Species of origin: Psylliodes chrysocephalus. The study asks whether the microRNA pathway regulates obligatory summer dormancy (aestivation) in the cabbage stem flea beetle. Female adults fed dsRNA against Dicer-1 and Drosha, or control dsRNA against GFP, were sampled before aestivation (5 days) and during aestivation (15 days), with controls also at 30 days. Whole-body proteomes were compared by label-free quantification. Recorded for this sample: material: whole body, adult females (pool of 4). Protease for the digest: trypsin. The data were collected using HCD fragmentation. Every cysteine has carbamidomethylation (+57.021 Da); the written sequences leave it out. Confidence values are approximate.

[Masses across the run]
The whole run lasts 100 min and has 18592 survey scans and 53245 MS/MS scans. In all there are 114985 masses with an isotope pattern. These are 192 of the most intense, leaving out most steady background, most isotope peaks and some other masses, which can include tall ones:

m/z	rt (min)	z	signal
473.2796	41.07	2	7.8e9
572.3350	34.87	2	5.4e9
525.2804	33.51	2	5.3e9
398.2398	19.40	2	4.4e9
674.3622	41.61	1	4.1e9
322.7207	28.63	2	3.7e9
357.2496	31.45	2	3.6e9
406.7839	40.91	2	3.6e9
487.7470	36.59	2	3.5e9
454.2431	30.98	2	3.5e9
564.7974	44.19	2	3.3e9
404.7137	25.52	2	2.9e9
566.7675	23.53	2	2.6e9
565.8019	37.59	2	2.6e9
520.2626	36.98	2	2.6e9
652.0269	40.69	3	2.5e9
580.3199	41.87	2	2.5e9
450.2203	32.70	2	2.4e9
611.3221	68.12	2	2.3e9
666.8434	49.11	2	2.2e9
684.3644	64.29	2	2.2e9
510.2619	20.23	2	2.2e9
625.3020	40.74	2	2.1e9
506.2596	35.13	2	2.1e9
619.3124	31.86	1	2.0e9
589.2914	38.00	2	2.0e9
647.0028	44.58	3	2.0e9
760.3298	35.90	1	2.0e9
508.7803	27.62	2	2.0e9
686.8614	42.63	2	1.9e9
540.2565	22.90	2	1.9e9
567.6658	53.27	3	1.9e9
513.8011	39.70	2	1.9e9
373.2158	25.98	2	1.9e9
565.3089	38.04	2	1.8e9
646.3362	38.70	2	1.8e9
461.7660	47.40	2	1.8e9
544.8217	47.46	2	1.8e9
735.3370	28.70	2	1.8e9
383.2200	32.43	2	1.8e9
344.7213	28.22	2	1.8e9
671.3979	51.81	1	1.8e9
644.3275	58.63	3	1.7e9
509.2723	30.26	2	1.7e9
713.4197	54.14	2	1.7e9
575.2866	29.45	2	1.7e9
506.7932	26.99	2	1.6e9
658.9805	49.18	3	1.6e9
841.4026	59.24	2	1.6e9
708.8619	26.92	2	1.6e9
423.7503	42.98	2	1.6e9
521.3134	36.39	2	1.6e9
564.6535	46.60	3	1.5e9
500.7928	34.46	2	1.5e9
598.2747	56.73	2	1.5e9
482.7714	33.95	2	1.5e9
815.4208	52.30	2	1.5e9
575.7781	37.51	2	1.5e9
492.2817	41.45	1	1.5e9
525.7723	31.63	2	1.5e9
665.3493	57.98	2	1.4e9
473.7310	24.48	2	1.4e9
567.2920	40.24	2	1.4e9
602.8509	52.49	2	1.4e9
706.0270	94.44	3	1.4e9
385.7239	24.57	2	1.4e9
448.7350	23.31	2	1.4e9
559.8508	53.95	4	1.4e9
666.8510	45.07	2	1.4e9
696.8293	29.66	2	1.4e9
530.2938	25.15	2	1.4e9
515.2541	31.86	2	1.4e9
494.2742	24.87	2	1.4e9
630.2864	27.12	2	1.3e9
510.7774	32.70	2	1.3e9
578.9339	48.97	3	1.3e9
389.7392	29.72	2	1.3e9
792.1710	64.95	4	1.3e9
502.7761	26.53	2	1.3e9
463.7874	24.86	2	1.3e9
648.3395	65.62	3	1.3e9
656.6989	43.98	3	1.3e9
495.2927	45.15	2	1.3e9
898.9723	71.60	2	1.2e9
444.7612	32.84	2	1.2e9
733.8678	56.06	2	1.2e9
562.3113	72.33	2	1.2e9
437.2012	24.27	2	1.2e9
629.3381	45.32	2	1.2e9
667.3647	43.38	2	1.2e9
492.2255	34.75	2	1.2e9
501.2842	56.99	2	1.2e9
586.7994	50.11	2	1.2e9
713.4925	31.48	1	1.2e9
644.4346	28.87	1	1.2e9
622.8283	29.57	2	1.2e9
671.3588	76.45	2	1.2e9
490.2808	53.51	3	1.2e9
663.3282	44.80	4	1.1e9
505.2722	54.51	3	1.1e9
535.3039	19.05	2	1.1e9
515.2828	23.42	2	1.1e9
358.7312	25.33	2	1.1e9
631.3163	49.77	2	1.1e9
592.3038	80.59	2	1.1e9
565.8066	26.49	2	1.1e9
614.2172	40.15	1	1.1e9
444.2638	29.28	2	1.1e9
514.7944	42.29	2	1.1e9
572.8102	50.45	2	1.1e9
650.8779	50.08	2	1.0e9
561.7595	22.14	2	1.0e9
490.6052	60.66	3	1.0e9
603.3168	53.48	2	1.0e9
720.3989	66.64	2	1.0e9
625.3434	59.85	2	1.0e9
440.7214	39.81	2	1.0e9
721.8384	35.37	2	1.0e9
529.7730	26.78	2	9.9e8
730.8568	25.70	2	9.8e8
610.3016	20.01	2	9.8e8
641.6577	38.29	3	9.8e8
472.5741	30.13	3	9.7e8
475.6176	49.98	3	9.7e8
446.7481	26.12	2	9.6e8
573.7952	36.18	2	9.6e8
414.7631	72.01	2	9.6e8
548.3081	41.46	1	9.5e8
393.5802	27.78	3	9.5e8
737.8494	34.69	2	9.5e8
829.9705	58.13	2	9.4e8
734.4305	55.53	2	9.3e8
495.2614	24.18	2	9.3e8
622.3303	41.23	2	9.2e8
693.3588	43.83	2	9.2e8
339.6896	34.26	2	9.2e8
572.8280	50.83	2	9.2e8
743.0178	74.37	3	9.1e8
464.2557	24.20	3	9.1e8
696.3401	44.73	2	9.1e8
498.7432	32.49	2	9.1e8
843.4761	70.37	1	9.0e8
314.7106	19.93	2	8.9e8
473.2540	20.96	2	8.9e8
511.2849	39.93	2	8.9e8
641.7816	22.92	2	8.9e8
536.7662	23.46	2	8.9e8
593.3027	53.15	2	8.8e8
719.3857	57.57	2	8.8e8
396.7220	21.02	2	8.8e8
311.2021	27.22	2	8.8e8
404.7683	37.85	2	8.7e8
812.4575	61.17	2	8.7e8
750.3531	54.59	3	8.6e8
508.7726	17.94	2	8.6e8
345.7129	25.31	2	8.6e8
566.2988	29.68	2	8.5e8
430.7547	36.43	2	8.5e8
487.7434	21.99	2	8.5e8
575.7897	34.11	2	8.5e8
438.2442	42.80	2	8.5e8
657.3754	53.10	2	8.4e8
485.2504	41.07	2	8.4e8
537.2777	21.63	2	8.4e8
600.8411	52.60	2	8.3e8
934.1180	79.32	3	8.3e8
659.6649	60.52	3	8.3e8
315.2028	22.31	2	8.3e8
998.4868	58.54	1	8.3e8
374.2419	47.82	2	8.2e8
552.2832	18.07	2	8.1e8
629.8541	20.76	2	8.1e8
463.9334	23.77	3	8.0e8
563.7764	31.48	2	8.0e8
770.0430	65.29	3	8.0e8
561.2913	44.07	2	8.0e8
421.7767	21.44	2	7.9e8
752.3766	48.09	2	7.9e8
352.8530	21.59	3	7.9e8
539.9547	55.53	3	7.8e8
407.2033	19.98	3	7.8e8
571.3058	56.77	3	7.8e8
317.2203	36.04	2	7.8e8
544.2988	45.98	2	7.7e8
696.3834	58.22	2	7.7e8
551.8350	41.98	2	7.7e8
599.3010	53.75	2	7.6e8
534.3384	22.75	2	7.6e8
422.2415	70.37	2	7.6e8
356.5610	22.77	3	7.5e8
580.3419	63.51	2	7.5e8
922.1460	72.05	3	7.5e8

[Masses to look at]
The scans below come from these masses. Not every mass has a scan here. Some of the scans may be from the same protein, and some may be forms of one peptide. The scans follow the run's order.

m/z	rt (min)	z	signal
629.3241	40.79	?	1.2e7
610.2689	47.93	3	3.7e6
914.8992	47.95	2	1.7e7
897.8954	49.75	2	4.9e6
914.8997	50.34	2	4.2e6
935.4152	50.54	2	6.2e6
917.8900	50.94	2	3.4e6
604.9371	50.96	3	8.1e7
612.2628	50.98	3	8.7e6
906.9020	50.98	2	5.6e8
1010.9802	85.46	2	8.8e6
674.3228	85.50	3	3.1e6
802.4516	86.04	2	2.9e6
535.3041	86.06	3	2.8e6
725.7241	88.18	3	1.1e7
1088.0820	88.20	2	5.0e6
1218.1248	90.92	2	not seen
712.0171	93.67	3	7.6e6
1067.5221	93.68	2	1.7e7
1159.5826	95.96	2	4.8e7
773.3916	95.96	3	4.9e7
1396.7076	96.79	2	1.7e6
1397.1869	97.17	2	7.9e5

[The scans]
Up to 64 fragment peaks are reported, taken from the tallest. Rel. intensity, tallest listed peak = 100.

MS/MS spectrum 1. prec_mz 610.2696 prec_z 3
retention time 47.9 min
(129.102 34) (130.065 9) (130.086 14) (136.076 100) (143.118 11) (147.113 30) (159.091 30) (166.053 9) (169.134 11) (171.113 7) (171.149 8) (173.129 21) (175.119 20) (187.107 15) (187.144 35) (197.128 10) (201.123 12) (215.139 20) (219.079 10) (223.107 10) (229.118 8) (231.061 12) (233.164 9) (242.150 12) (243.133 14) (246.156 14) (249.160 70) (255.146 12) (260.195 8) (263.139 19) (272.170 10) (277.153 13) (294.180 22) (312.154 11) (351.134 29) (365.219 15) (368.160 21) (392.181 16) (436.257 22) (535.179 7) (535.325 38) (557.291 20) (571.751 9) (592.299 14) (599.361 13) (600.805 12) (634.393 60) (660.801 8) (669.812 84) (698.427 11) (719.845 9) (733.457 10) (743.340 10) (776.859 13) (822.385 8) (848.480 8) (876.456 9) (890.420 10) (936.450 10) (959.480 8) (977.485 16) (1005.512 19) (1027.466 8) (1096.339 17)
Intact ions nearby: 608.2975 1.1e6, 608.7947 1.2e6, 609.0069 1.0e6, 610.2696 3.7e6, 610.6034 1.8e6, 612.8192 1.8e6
Labelled peaks:
- 147.11: y1 +K
- 294.18: y2 +F
- 365.22: y3 +A
- 436.26: y4 +A
- 535.33: y5 +V
- 634.39: y6 +V
- 733.46: y7 +V
- 848.48: y8 +D
- 219.08: b2 +M(ox)A
- 535.18: b6
- 1096.34: b11
- 129.10: y1-H2O
- 130.09: y1-NH3
- 277.15: y2-NH3
- 242.15: VAA internal
Possible peptides:
#1 M(ox)ADSGGTDDDDVVVAAFK - 99%
Protein: EF-hand domain-containing protein (PSYICH_LOCUS14767, A0A9P0D530)

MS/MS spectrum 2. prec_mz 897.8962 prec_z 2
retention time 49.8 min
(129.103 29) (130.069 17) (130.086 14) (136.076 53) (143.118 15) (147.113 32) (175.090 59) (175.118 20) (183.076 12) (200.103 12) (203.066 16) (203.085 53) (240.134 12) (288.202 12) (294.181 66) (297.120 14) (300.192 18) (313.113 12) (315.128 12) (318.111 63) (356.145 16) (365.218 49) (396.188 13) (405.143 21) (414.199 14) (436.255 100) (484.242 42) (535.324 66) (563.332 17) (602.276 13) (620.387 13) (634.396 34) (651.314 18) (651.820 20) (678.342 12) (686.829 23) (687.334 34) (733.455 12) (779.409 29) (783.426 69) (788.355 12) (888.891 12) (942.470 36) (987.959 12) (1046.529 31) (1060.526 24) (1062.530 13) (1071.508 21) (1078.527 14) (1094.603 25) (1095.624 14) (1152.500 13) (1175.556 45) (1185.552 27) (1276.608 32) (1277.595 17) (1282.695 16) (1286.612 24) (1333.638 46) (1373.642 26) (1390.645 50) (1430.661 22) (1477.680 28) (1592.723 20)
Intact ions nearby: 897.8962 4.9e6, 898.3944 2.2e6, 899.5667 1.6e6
Labelled peaks:
- 147.11: y1 +K
- 294.18: y2 +F
- 365.22: y3 +A
- 436.26: y4 +A
- 535.32: y5 +V
- 634.40: y6 +V
- 733.46: y7 +V
- 1060.53: y10 +D(-h2o)DD
- 1175.56: y11 +D
- 1276.61: y12 +T
- 1333.64: y13 +G
- 1390.65: y14 +G
- 1477.68: y15 +S
- 203.09: b2 +MA
- 318.11: b3 +D
- 405.14: b4 +S
- 129.10: y1-H2O
- 130.09: y1-NH3
- 175.09: a2
- 888.89: p-H2O++
- 203.07: DS internal
Possible peptides:
#1 MADSGGTDD(-h2o)DDVVVAAFK - 25%
#2 MADSGGTDDD(-h2o)DVVVAAFK - 25%
#3 MADSGGTDDDD(-h2o)VVVAAFK - 25%
#4 MADSGGTD(-h2o)DDDVVVAAFK - 15%
Positional isomers that this scan does not fully resolve.
Protein: EF-hand domain-containing protein (PSYICH_LOCUS14767, A0A9P0D530)

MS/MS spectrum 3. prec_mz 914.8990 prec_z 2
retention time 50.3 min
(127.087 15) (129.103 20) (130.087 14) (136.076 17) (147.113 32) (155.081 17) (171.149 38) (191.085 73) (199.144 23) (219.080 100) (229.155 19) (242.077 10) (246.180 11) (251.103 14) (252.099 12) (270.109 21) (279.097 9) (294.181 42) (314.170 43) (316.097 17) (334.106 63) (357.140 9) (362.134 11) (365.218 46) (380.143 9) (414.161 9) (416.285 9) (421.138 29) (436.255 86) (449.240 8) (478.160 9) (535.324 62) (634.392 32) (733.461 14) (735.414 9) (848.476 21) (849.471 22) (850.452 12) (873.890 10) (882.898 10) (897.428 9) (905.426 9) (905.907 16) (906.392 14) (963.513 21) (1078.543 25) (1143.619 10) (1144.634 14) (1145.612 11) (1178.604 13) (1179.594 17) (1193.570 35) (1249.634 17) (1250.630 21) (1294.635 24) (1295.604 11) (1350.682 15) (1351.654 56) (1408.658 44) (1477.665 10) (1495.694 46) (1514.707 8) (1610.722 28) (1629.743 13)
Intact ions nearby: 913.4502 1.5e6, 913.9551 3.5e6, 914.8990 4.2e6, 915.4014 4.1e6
The same neutral mass as scan 1, in a different charge state, but 2 min later. The peaks in common include scan 1's b2, y1, y2, y3, y4, y5, y6 and y7.
Labelled peaks:
- 147.11: y1 +K
- 294.18: y2 +F
- 365.22: y3 +A
- 436.26: y4 +A
- 535.32: y5 +V
- 634.39: y6 +V
- 733.46: y7 +V
- 963.51: y9 +DD
- 1078.54: y10 +D
- 1193.57: y11 +D
- 1408.66: y14 +GGT
- 1495.69: y15 +S
- 1610.72: y16 +D
- 219.08: b2 +M(ox)A
- 334.11: b3 +D
- 421.14: b4 +S
- 478.16: b5 +G
- 129.10: y1-H2O
- 130.09: y1-NH3
- 155.08: b2-CH4SO
- 270.11: b3-CH4SO
- 316.10: b3-H2O
- 357.14: b4-CH4SO
- 414.16: b5-CH4SO
- 191.09: a2
- 882.90: p-CH4SO++
- 906.39: p-NH3++
- 171.15: VV-CO internal
- 199.14: VV internal
- 314.17: DVV internal
Possible peptides:
#1 M(ox)ADSGGTDDDDVVVAAFK - 99%
Protein: EF-hand domain-containing protein (PSYICH_LOCUS14767, A0A9P0D530)

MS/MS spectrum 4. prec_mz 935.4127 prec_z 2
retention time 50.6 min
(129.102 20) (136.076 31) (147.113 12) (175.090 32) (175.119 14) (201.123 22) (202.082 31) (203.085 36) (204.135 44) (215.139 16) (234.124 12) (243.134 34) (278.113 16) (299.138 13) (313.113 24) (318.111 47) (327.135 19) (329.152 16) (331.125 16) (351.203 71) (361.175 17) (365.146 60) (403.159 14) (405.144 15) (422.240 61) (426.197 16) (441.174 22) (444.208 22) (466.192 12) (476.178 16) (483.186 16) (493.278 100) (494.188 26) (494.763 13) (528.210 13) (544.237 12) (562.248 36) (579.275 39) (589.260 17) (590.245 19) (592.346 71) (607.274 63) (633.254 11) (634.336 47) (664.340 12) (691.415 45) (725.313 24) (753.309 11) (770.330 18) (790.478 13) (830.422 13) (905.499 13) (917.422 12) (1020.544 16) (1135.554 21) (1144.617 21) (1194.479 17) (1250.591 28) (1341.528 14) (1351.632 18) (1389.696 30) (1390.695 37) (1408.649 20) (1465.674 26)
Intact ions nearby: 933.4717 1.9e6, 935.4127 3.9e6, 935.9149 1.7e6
Labelled peaks: none
Possible peptides: unknown

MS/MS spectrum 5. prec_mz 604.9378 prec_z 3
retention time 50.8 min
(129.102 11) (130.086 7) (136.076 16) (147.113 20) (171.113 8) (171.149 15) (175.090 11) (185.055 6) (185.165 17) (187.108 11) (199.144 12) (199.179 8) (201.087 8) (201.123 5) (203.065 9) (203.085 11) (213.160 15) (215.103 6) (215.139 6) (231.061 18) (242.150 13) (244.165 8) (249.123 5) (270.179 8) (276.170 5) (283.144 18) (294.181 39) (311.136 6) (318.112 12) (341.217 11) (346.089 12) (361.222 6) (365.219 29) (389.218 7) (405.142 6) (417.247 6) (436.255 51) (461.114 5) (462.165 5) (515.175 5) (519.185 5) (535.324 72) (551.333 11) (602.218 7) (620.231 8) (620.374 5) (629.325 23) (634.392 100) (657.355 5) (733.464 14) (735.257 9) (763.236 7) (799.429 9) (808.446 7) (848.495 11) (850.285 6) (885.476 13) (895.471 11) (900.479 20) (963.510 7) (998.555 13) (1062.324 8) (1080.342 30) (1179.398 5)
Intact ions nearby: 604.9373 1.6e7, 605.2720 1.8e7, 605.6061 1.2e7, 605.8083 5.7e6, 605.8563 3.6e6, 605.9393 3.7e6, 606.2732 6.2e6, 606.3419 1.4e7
Relative to scan 3, the neutral mass is about 15.99 Da lighter. Recurring here: that scan's y1, y2, y3, y4, y5, y6, y7 and y9. Moved by the same mass: scan 3's b2 to 203.09, b3 to 318.11, b4 to 405.14, b5 to 462.17.
Labelled peaks:
- 147.11: y1 +K
- 294.18: y2 +F
- 365.22: y3 +A
- 436.26: y4 +A
- 535.32: y5 +V
- 634.39: y6 +V
- 733.46: y7 +V
- 848.50: y8 +D
- 963.51: y9 +D
- 203.09: b2 +MA
- 318.11: b3 +D
- 405.14: b4 +S
- 462.17: b5 +G
- 519.19: b6 +G
- 620.23: b7 +T
- 735.26: b8 +D
- 850.29: b9 +D
- 1080.34: b11 +DD
- 1179.40: b12 +V
- 129.10: y1-H2O
- 130.09: y1-NH3
- 276.17: y2-H2O
- 602.22: b7-H2O
- 1062.32: b11-H2O
- 175.09: a2
- 171.11: VA internal
- 171.15: VV-CO internal
- 185.06: DS-H2O internal
- 187.11: DV-CO internal
- 199.14: VV internal
- 203.07: DS internal
- 215.10: DV internal
- 231.06: DD internal
- 242.15: VAA internal
- 270.18: VVA internal
- 341.22: VVAA internal
- 346.09: DDD internal
- 389.22: VAAF internal
- 461.11: DDDD internal
Possible peptides:
#1 MADSGGTDDDDVVVAAFK - 99%
Protein: EF-hand domain-containing protein (PSYICH_LOCUS14767, A0A9P0D530)

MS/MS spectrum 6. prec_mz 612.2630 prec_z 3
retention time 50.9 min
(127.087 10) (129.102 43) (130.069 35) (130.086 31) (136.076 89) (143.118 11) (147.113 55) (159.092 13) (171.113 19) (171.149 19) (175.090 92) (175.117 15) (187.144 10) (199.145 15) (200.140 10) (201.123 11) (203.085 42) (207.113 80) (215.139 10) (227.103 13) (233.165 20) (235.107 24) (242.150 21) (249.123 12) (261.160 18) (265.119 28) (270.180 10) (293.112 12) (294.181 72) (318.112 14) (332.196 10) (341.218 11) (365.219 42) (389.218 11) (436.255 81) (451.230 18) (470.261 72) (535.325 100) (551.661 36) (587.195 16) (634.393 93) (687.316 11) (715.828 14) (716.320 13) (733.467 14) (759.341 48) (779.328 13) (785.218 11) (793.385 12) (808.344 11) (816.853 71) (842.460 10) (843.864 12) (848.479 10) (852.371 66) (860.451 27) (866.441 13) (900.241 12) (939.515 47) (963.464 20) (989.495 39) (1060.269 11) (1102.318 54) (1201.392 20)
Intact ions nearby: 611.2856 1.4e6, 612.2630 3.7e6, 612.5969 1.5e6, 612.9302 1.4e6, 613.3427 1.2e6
Against scan 5, this peptide measures about 21.98 Da heavier. The peaks in common include scan 5's b3, y1, y2, y3, y4, y5, y6 and y7. Shifted by that mass: that scan's b11 to 1102.32, b12 to 1201.39.
Labelled peaks:
- 147.11: y1 +K
- 294.18: y2 +F
- 365.22: y3 +A
- 436.26: y4 +A
- 535.33: y5 +V
- 634.39: y6 +V
- 733.47: y7 +V
- 687.32: y13++
- 715.83: y14++ +G
- 759.34: y15++ +S
- 816.85: y16++ +D
- 852.37: y17++ +A
- 203.09: b2 +MA
- 318.11: b3 +D
- 1102.32: b11
- 1201.39: b12 +V
- 129.10: y1-H2O
- 130.09: y1-NH3
- 808.34: y16-NH3++
- 843.86: y17-NH3++
- 175.09: a2
- 143.12: VA-CO internal
- 171.11: VA internal
- 171.15: VV-CO internal
- 199.15: VV internal
- 242.15: VAA internal
- 270.18: VVA internal
- 341.22: VVAA internal
- 389.22: VAAF internal
Possible peptides:
#1 MADSGGTDDDDVVVAAFK with a sodium ion in place of a proton (+21.982 Da); the site is not settled - 90%
Protein: EF-hand domain-containing protein (PSYICH_LOCUS14767, A0A9P0D530)

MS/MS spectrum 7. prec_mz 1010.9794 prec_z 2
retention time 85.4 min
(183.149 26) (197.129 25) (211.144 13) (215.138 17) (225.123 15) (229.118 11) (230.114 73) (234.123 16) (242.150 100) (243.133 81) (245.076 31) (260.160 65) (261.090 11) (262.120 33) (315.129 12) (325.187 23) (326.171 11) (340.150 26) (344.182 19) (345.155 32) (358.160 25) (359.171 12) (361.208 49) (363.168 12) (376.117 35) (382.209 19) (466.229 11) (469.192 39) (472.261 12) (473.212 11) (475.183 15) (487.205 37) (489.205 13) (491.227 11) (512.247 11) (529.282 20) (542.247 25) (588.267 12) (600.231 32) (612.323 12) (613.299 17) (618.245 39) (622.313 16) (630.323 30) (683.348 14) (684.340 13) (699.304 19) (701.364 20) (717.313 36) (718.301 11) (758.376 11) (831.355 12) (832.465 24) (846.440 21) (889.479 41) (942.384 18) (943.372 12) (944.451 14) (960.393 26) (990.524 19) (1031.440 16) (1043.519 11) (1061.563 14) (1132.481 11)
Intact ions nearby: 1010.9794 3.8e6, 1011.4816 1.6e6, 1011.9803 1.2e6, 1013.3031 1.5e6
Labelled peaks:
- 260.16: y2 +QL
- 361.21: y3 +T
- 622.31: y5 +NF
- 832.47: y7 +PI
- 889.48: y8 +G
- 990.52: y9 +T
- 1061.56: y10 +A
- 243.13: b2 +EL
- 358.16: b3 +D
- 487.21: b4 +E
- 618.25: b5 +M
- 717.31: b6 +V
- 831.36: b7 +N
- 960.39: b8 +E
- 1031.44: b9 +A
- 1132.48: b10 +T
- 242.15: y2-H2O
- 344.18: y3-NH3
- 225.12: b2-H2O
- 340.15: b3-H2O
- 469.19: b4-H2O
- 600.23: b5-H2O
- 699.30: b6-H2O
- 942.38: b8-H2O
- 943.37: b8-NH3
- 215.14: a2
- 183.15: PI-CO internal
- 211.14: PI internal
- 229.12: LD internal
- 230.11: TQ internal
- 234.12: NF-CO internal
- 245.08: DE internal
- 261.09: EM internal
- 262.12: NF internal
- 315.13: NEA internal
- 325.19: PIN internal
- 345.16: NFT-H2O internal
- 363.17: NFT internal
- 376.12: DEM internal
- 382.21: GPIN internal
- 475.18: DEMV internal
- 489.21: LDEM internal
- 491.23: NFTQ internal
- 701.36: PINFTQ internal
Possible peptides:
#1 ELDEMVNEATGPINFTQL - 99%
Protein: EF-hand domain-containing protein (PSYICH_LOCUS14767, A0A9P0D530)

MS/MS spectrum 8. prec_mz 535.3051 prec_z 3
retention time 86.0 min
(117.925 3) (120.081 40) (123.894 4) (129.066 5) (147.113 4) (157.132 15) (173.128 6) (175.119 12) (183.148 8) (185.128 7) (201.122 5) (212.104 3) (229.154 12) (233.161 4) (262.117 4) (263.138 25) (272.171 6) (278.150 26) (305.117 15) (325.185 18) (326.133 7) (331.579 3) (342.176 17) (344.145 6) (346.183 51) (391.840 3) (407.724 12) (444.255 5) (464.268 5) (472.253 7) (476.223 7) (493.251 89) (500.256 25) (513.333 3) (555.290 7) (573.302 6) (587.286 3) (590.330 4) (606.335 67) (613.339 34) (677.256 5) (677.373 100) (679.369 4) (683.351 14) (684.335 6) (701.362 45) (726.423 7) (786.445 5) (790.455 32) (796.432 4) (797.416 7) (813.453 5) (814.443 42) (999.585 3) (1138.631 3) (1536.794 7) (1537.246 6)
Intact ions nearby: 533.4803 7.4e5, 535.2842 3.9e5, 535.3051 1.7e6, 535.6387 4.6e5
Labelled peaks:
- 175.12: y1 +R
- 346.18: y3 +GN
- 493.25: y4 +F
- 606.34: y5 +L
- 677.37: y6 +A
- 790.46: y7 +L
- 325.19: b3 +PIN
- 472.25: b4 +F
- 573.30: b5 +T
- 701.36: b6 +Q
- 814.44: b7 +L
- 476.22: y4-NH3
- 555.29: b5-H2O
- 683.35: b6-H2O
- 684.34: b6-NH3
- 796.43: b7-H2O
- 797.42: b7-NH3
- 183.15: a2
- 786.45: a7
- 157.13: LA-CO internal
- 185.13: LA internal
- 262.12: NF internal
- 120.08: Imm-F
Possible peptides:
#1 PINFTQLLALFGNR - 99%
Protein: EF-hand domain-containing protein (PSYICH_LOCUS14767, A0A9P0D530)

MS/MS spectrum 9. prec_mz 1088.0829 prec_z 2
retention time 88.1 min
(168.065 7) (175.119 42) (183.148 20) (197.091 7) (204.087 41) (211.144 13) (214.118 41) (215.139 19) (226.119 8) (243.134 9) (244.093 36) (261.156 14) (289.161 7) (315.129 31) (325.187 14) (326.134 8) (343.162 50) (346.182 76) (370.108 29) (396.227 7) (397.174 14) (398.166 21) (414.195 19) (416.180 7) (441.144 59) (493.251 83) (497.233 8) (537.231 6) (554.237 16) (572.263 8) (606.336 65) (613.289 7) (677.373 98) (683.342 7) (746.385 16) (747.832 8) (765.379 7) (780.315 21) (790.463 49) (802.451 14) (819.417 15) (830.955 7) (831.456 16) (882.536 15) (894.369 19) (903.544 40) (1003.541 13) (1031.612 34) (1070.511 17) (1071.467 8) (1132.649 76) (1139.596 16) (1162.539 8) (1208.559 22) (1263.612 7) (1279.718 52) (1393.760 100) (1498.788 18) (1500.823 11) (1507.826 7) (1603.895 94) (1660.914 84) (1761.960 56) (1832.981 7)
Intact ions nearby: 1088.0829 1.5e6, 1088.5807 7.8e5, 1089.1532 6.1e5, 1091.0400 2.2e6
Compared with scan 8, the neutral mass is about 571.26 Da heavier. Shared peaks include that scan's y1, y3, y4, y5, y6 and y7.
Labelled peaks:
- 175.12: y1 +R
- 289.16: y2 +N
- 346.18: y3 +G
- 493.25: y4 +F
- 606.34: y5 +L
- 677.37: y6 +A
- 790.46: y7 +L
- 903.54: y8 +L
- 1132.65: y10 +TQ
- 1279.72: y11 +F
- 1393.76: y12 +N
- 1603.90: y14 +PI
- 802.45: y14++
- 1660.91: y15 +G
- 830.96: y15++
- 1761.96: y16 +T
- 1832.98: y17 +A
- 214.12: b2 +VN
- 343.16: b3 +E
- 414.20: b4 +A
- 572.26: b6 +TG
- 1498.79: b14
- 197.09: b2-NH3
- 326.13: b3-NH3
- 397.17: b4-NH3
- 497.23: b5-H2O
- 765.38: b8-NH3
- 183.15: PI-CO internal
- 211.14: PI internal
- 244.09: NE internal
- 315.13: NEA internal
- 325.19: PIN internal
- 416.18: NEAT internal
Possible peptides:
#1 VNEATGPINFTQLLALFGNR - 99%
Protein: EF-hand domain-containing protein (PSYICH_LOCUS14767, A0A9P0D530)

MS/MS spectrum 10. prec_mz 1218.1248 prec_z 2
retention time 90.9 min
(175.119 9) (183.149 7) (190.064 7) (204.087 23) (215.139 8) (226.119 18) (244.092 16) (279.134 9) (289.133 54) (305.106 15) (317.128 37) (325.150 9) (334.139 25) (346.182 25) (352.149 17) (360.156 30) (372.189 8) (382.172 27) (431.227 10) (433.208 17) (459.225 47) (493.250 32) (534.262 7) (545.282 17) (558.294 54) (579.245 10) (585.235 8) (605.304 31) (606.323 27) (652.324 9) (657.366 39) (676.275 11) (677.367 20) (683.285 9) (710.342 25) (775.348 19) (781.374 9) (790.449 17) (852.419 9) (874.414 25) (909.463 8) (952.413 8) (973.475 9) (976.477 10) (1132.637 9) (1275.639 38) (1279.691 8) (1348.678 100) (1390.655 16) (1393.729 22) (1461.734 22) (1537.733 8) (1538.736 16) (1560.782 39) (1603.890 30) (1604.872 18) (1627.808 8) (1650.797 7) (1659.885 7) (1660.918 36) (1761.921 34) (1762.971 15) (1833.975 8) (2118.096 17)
Against scan 9, this peptide measures about 260.08 Da heavier. Recurring here: scan 9's y5, y6, y7, y10, y11, y12, y14 and y15.
Labelled peaks:
- 175.12: y1 +R
- 346.18: y3 +GN
- 493.25: y4 +F
- 606.32: y5 +L
- 677.37: y6 +A
- 790.45: y7 +L
- 1132.64: y10 +TQL
- 1279.69: y11 +F
- 1393.73: y12 +N
- 1603.89: y14 +PI
- 1660.92: y15 +G
- 1761.92: y16 +T
- 360.16: b3 +EMV
- 585.24: b5-H2O
Possible peptides:
#1 EMVNEATGPINFTQLLALFGNR - 90%
Protein: EF-hand domain-containing protein (PSYICH_LOCUS14767, A0A9P0D530)

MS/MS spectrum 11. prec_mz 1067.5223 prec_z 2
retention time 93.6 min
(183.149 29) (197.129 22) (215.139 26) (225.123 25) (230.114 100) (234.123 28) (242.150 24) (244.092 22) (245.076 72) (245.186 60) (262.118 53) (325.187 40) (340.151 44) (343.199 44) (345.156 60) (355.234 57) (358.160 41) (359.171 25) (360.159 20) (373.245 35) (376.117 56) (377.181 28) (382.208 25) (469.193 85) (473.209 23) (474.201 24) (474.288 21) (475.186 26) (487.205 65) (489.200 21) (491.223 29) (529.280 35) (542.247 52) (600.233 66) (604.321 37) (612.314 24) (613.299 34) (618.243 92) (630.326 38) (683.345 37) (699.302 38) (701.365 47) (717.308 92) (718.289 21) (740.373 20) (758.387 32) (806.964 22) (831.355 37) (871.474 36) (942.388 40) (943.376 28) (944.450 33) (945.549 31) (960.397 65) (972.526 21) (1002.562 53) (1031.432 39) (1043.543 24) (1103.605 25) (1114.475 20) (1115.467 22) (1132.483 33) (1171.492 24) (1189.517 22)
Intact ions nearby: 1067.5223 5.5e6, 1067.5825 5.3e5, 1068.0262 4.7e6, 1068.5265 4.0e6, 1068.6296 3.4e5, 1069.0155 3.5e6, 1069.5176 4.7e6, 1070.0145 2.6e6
Relative to scan 7, the neutral mass is about 113.09 Da heavier. The peaks in common include that scan's b3, b4, b5, b6, b7, b8, b9 and b10. Shifted by that mass: that scan's y2 to 373.25 (y3 here), y3 to 474.29 (y4 here), y7 to 945.55 (y8 here), y8 to 1002.56 (y9 here), y9 to 1103.61 (y10 here).
Labelled peaks:
- 245.19: y2 +LL
- 373.25: y3 +Q
- 474.29: y4 +T
- 945.55: y8
- 1002.56: y9 +G
- 1103.61: y10 +T
- 358.16: b3 +ELD
- 487.21: b4 +E
- 618.24: b5 +M
- 717.31: b6 +V
- 831.36: b7 +N
- 960.40: b8 +E
- 1031.43: b9 +A
- 1132.48: b10 +T
- 1189.52: b11 +G
- 355.23: y3-H2O
- 225.12: b2-H2O
- 340.15: b3-H2O
- 469.19: b4-H2O
- 600.23: b5-H2O
- 699.30: b6-H2O
- 942.39: b8-H2O
- 943.38: b8-NH3
- 1114.48: b10-H2O
- 1115.47: b10-NH3
- 1171.49: b11-H2O
- 215.14: a2
- 230.11: TQ internal
- 234.12: NF-CO internal
- 242.15: QL internal
- 244.09: NE internal
- 245.08: DE internal
- 262.12: NF internal
- 325.19: PIN internal
- 343.20: TQL internal
- 345.16: MVN internal
- 359.17: FTQ-H2O internal
- 360.16: EMV internal
- 376.12: DEM internal
- 377.18: FTQ internal
- 382.21: GPIN internal
- 474.20: EMVN internal
- 475.19: DEMV internal
- 489.20: LDEM internal
- 491.22: NFTQ internal
- 701.37: PINFTQ internal
Possible peptides:
#1 ELDEMVNEATGPINFTQLL - 99%
Protein: EF-hand domain-containing protein (PSYICH_LOCUS14767, A0A9P0D530)

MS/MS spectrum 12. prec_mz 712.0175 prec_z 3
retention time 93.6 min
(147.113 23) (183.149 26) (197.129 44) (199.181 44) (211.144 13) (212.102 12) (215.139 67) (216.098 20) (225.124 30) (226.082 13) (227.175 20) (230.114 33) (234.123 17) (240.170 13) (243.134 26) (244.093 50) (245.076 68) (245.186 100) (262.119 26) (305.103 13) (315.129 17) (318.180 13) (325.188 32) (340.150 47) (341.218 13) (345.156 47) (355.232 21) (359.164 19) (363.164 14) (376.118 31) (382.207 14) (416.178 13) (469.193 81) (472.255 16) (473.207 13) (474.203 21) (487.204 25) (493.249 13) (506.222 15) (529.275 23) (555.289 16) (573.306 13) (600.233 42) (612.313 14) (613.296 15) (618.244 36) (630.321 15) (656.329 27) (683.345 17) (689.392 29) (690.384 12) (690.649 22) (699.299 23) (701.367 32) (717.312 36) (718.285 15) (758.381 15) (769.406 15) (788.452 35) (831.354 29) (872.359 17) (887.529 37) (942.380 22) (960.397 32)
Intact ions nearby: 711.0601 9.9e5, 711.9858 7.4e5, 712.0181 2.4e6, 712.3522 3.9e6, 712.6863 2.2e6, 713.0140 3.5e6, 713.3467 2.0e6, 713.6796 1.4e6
Same neutral mass as scan 11, in a different charge state and at about the same time. Recurring here: that scan's b4, b5, b6, b7, b8 and y2.
Labelled peaks:
- 245.19: y2 +LL
- 243.13: b2 +EL
- 487.20: b4 +DE
- 618.24: b5 +M
- 717.31: b6 +V
- 831.35: b7 +N
- 960.40: b8 +E
- 227.18: y2-H2O
- 355.23: y3-H2O
- 225.12: b2-H2O
- 340.15: b3-H2O
- 469.19: b4-H2O
- 600.23: b5-H2O
- 699.30: b6-H2O
- 942.38: b8-H2O
- 215.14: a2
- 212.10: ATG-H2O internal
- 230.11: ATG internal
- 315.13: NEA internal
- 325.19: PIN internal
- 345.16: MVN internal
- 363.16: NFT internal
- 376.12: DEM internal
- 382.21: GPIN internal
- 416.18: NEAT internal
- 472.26: PINF internal
- 474.20: EMVN internal
- 573.31: PINFT internal
Possible peptides:
#1 ELDEMVNEATGPINFTQLL - 90%
Protein: EF-hand domain-containing protein (PSYICH_LOCUS14767, A0A9P0D530)

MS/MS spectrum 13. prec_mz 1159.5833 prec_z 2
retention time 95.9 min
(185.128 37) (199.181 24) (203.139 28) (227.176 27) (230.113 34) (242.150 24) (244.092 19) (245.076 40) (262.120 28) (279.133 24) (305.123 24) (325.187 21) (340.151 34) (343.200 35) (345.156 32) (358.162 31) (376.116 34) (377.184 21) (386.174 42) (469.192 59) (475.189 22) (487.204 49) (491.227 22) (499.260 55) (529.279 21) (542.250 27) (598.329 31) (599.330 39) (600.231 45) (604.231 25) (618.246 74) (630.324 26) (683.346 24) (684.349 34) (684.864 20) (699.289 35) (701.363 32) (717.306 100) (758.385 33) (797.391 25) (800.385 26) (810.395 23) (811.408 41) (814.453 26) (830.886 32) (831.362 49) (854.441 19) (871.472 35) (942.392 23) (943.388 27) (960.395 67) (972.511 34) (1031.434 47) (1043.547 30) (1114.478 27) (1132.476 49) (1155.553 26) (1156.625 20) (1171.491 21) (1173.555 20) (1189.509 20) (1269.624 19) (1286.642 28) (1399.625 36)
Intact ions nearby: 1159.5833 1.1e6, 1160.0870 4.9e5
Against scan 12, this peptide measures about 184.12 Da heavier. Recurring here: scan 12's b4, b5, b6, b7 and b8.
Labelled peaks:
- 203.14: y2 +AL
- 358.16: b3 +ELD
- 487.20: b4 +E
- 618.25: b5 +M
- 717.31: b6 +V
- 831.36: b7 +N
- 960.40: b8 +E
- 1031.43: b9 +A
- 1132.48: b10 +T
- 1189.51: b11 +G
- 1399.63: b13 +PI
- 185.13: y2-H2O
- 340.15: b3-H2O
- 469.19: b4-H2O
- 600.23: b5-H2O
- 699.29: b6-H2O
- 942.39: b8-H2O
- 943.39: b8-NH3
- 1114.48: b10-H2O
- 1171.49: b11-H2O
- 230.11: ATG internal
- 325.19: PIN internal
- 343.20: TQL internal
- 345.16: MVN internal
- 376.12: DEM internal
- 377.18: FTQ internal
- 475.19: DEMV internal
- 491.23: NFTQ internal
- 701.36: PINFTQ internal
Possible peptides:
#1 ELDEMVNEATGPINFTQLLAL - 99%
Protein: EF-hand domain-containing protein (PSYICH_LOCUS14767, A0A9P0D530)

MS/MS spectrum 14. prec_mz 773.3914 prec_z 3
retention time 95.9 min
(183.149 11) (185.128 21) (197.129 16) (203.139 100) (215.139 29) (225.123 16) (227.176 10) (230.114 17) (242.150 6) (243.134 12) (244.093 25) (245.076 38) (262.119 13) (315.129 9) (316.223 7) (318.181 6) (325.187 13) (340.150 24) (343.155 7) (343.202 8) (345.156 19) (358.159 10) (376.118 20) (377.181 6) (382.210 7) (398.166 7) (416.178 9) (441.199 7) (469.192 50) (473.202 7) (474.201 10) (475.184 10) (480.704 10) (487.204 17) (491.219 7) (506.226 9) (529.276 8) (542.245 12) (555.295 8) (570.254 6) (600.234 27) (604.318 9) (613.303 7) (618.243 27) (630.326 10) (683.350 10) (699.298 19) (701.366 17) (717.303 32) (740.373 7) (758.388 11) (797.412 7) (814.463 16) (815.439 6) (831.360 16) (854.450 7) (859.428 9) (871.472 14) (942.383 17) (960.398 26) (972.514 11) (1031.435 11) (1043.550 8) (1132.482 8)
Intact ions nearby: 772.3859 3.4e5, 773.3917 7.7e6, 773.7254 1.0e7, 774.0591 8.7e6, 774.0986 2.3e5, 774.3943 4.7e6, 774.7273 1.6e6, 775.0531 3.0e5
The same neutral mass as scan 13, at another charge and at about the same time. The peaks in common include that scan's b3, b4, b5, b7, b8, b9, b10 and y2.
Labelled peaks:
- 203.14: y2 +AL
- 316.22: y3 +L
- 243.13: b2 +EL
- 358.16: b3 +D
- 487.20: b4 +E
- 618.24: b5 +M
- 831.36: b7 +VN
- 960.40: b8 +E
- 1031.44: b9 +A
- 1132.48: b10 +T
- 185.13: y2-H2O
- 225.12: b2-H2O
- 340.15: b3-H2O
- 469.19: b4-H2O
- 600.23: b5-H2O
- 699.30: b6-H2O
- 942.38: b8-H2O
- 215.14: a2
- 227.18: LL internal
- 230.11: TQ internal
- 242.15: QL internal
- 244.09: NE internal
- 245.08: DE internal
- 262.12: NF internal
- 315.13: NEA internal
- 325.19: PIN internal
- 376.12: DEM internal
- 377.18: FTQ internal
- 382.21: GPIN internal
- 416.18: NEAT internal
- 474.20: EMVN internal
- 475.18: DEMV internal
- 701.37: PINFTQ internal
Possible peptides:
#1 ELDEMVNEATGPINFTQLLAL - 99%
Protein: EF-hand domain-containing protein (PSYICH_LOCUS14767, A0A9P0D530)

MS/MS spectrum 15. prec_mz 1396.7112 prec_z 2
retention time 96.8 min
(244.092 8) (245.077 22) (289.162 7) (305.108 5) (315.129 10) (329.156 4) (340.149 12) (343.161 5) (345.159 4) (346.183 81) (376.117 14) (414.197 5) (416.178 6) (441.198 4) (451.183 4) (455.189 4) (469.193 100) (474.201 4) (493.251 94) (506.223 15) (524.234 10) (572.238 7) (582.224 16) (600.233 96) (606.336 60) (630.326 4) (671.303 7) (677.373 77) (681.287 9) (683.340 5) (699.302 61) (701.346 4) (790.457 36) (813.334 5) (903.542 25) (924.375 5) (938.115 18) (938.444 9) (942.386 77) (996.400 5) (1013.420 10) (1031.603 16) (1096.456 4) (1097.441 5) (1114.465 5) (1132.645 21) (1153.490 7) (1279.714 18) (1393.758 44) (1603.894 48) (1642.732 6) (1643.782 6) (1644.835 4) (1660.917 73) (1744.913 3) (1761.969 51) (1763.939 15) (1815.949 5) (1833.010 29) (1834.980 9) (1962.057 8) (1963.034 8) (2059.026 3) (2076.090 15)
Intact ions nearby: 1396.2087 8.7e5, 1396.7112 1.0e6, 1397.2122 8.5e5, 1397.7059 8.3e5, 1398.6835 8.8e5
Against scan 10, the neutral mass is about 357.17 Da heavier. Shared peaks include scan 10's y5, y6, y7, y10, y11, y12, y14 and y15.
Labelled peaks:
- 289.16: y2 +NR
- 346.18: y3 +G
- 493.25: y4 +F
- 606.34: y5 +L
- 677.37: y6 +A
- 790.46: y7 +L
- 903.54: y8 +L
- 1031.60: y9 +Q
- 1132.65: y10 +T
- 1279.71: y11 +F
- 1393.76: y12 +N
- 1603.89: y14 +PI
- 1660.92: y15 +G
- 1761.97: y16 +T
- 1833.01: y17 +A
- 1962.06: y18 +E
- 2076.09: y19 +N
- 329.16: y3-NH3
- 340.15: b3-H2O
- 469.19: b4-H2O
- 600.23: b5-H2O
- 699.30: b6-H2O
- 942.39: b8-H2O
- 1013.42: b9-H2O
- 1114.47: b10-H2O
- 1642.73: b15-H2O
- 244.09: NE internal
- 245.08: DE internal
- 315.13: NEA internal
- 343.16: VNE internal
- 345.16: MVN internal
- 376.12: DEM internal
- 414.20: VNEA internal
- 416.18: NEAT internal
- 474.20: EMVN internal
Possible peptides:
#1 ELDEMVNEATGPINFTQLLALFGNR - 90%
Protein: EF-hand domain-containing protein (PSYICH_LOCUS14767, A0A9P0D530)

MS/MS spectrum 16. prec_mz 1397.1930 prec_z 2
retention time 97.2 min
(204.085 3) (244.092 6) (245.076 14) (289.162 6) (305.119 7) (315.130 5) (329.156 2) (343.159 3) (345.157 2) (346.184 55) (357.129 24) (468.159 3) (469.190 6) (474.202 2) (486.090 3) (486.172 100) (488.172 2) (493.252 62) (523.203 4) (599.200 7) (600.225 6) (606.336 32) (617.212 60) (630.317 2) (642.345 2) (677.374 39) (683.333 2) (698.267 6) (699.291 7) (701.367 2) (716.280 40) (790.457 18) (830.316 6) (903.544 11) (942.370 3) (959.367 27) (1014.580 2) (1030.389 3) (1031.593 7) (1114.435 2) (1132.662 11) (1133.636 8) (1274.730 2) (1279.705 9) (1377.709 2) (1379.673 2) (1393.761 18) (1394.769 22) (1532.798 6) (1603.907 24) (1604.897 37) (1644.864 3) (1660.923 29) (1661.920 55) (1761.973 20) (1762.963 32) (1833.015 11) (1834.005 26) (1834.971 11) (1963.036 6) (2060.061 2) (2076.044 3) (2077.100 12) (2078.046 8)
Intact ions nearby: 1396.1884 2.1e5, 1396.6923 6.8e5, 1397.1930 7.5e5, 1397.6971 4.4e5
Relative to scan 15, this peptide measures about 0.96 Da heavier. The peaks in common include scan 15's y4, y5, y6, y7, y8, y9, y10 and y11. Moved by the same mass: that scan's y16 to 1762.96, y17 to 1834.01, y18 to 1963.04.
Labelled peaks:
- 289.16: y2 +NR
- 346.18: y3 +G
- 493.25: y4 +F
- 606.34: y5 +L
- 677.37: y6 +A
- 790.46: y7 +L
- 903.54: y8 +L
- 1031.59: y9 +Q
- 1132.66: y10 +T
- 1279.71: y11 +F
- 1394.77: y12 +N(deam)
- 1604.90: y14 +PI
- 1661.92: y15 +G
- 1762.96: y16 +T
- 1834.01: y17 +A
- 1963.04: y18 +E
- 2077.10: y19 +N
- 329.16: y3-NH3
- 1014.58: y9-NH3
- 1377.71: y12-NH3
- 1644.86: y15-NH3
- 2060.06: y19-NH3
- 469.19: b4-H2O
- 600.23: b5-H2O
- 699.29: b6-H2O
- 942.37: b8-H2O
- 244.09: NE internal
- 245.08: DE internal
- 315.13: NEA internal
- 474.20: EMVN internal
Possible peptides:
#1 ELDEMVNEATGPIN(deam)FTQLLALFGNR - 80%
#2 another sequence or form - 20%
Protein: EF-hand domain-containing protein (PSYICH_LOCUS14767, A0A9P0D530), if the peptide is right

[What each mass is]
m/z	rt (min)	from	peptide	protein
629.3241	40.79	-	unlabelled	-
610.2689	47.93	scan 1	M(ox)ADSGGTDDDDVVVAAFK	EF-hand domain-containing protein (A0A9P0D530)
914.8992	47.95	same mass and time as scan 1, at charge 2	M(ox)ADSGGTDDDDVVVAAFK	EF-hand domain-containing protein (A0A9P0D530)
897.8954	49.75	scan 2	MADSGGTDD(-h2o)DDVVVAAFK (site uncertain)	EF-hand domain-containing protein (A0A9P0D530)
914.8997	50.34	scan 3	M(ox)ADSGGTDDDDVVVAAFK	EF-hand domain-containing protein (A0A9P0D530)
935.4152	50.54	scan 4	unlabelled	-
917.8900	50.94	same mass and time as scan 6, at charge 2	MADSGGTDDDDVVVAAFK + a sodium ion in place of a proton (+21.982 Da) (site open)	EF-hand domain-containing protein (A0A9P0D530)
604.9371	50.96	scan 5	MADSGGTDDDDVVVAAFK	EF-hand domain-containing protein (A0A9P0D530)
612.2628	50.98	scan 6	MADSGGTDDDDVVVAAFK with a sodium ion in place of a proton (+21.982 Da) (unlocalised)	EF-hand domain-containing protein (A0A9P0D530)
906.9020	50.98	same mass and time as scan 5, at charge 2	MADSGGTDDDDVVVAAFK	EF-hand domain-containing protein (A0A9P0D530)
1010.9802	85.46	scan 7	ELDEMVNEATGPINFTQL	EF-hand domain-containing protein (A0A9P0D530)
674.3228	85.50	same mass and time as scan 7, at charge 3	ELDEMVNEATGPINFTQL	EF-hand domain-containing protein (A0A9P0D530)
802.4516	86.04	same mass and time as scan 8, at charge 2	PINFTQLLALFGNR	EF-hand domain-containing protein (A0A9P0D530)
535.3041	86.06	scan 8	PINFTQLLALFGNR	EF-hand domain-containing protein (A0A9P0D530)
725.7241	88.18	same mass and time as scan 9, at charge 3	VNEATGPINFTQLLALFGNR	EF-hand domain-containing protein (A0A9P0D530)
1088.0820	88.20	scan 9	VNEATGPINFTQLLALFGNR	EF-hand domain-containing protein (A0A9P0D530)
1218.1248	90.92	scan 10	EMVNEATGPINFTQLLALFGNR	EF-hand domain-containing protein (A0A9P0D530)
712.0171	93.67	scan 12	ELDEMVNEATGPINFTQLL	EF-hand domain-containing protein (A0A9P0D530)
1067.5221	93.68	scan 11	ELDEMVNEATGPINFTQLL	EF-hand domain-containing protein (A0A9P0D530)
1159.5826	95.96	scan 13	ELDEMVNEATGPINFTQLLAL	EF-hand domain-containing protein (A0A9P0D530)
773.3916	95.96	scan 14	ELDEMVNEATGPINFTQLLAL	EF-hand domain-containing protein (A0A9P0D530)
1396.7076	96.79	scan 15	ELDEMVNEATGPINFTQLLALFGNR	EF-hand domain-containing protein (A0A9P0D530)
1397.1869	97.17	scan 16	ELDEMVNEATGPIN(deam)FTQLLALFGNR (uncertain)	EF-hand domain-containing protein (A0A9P0D530), if the peptide is right

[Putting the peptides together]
- Scans 1, 2, 3, 5, 6, 7, 8, 9, 10, 11, 12, 13, 14 and 15: 8 peptides of EF-hand domain-containing protein (PSYICH_LOCUS14767, A0A9P0D530). These scans cover residues 92-134 of its 198 residues. Scan 16 may belong here too.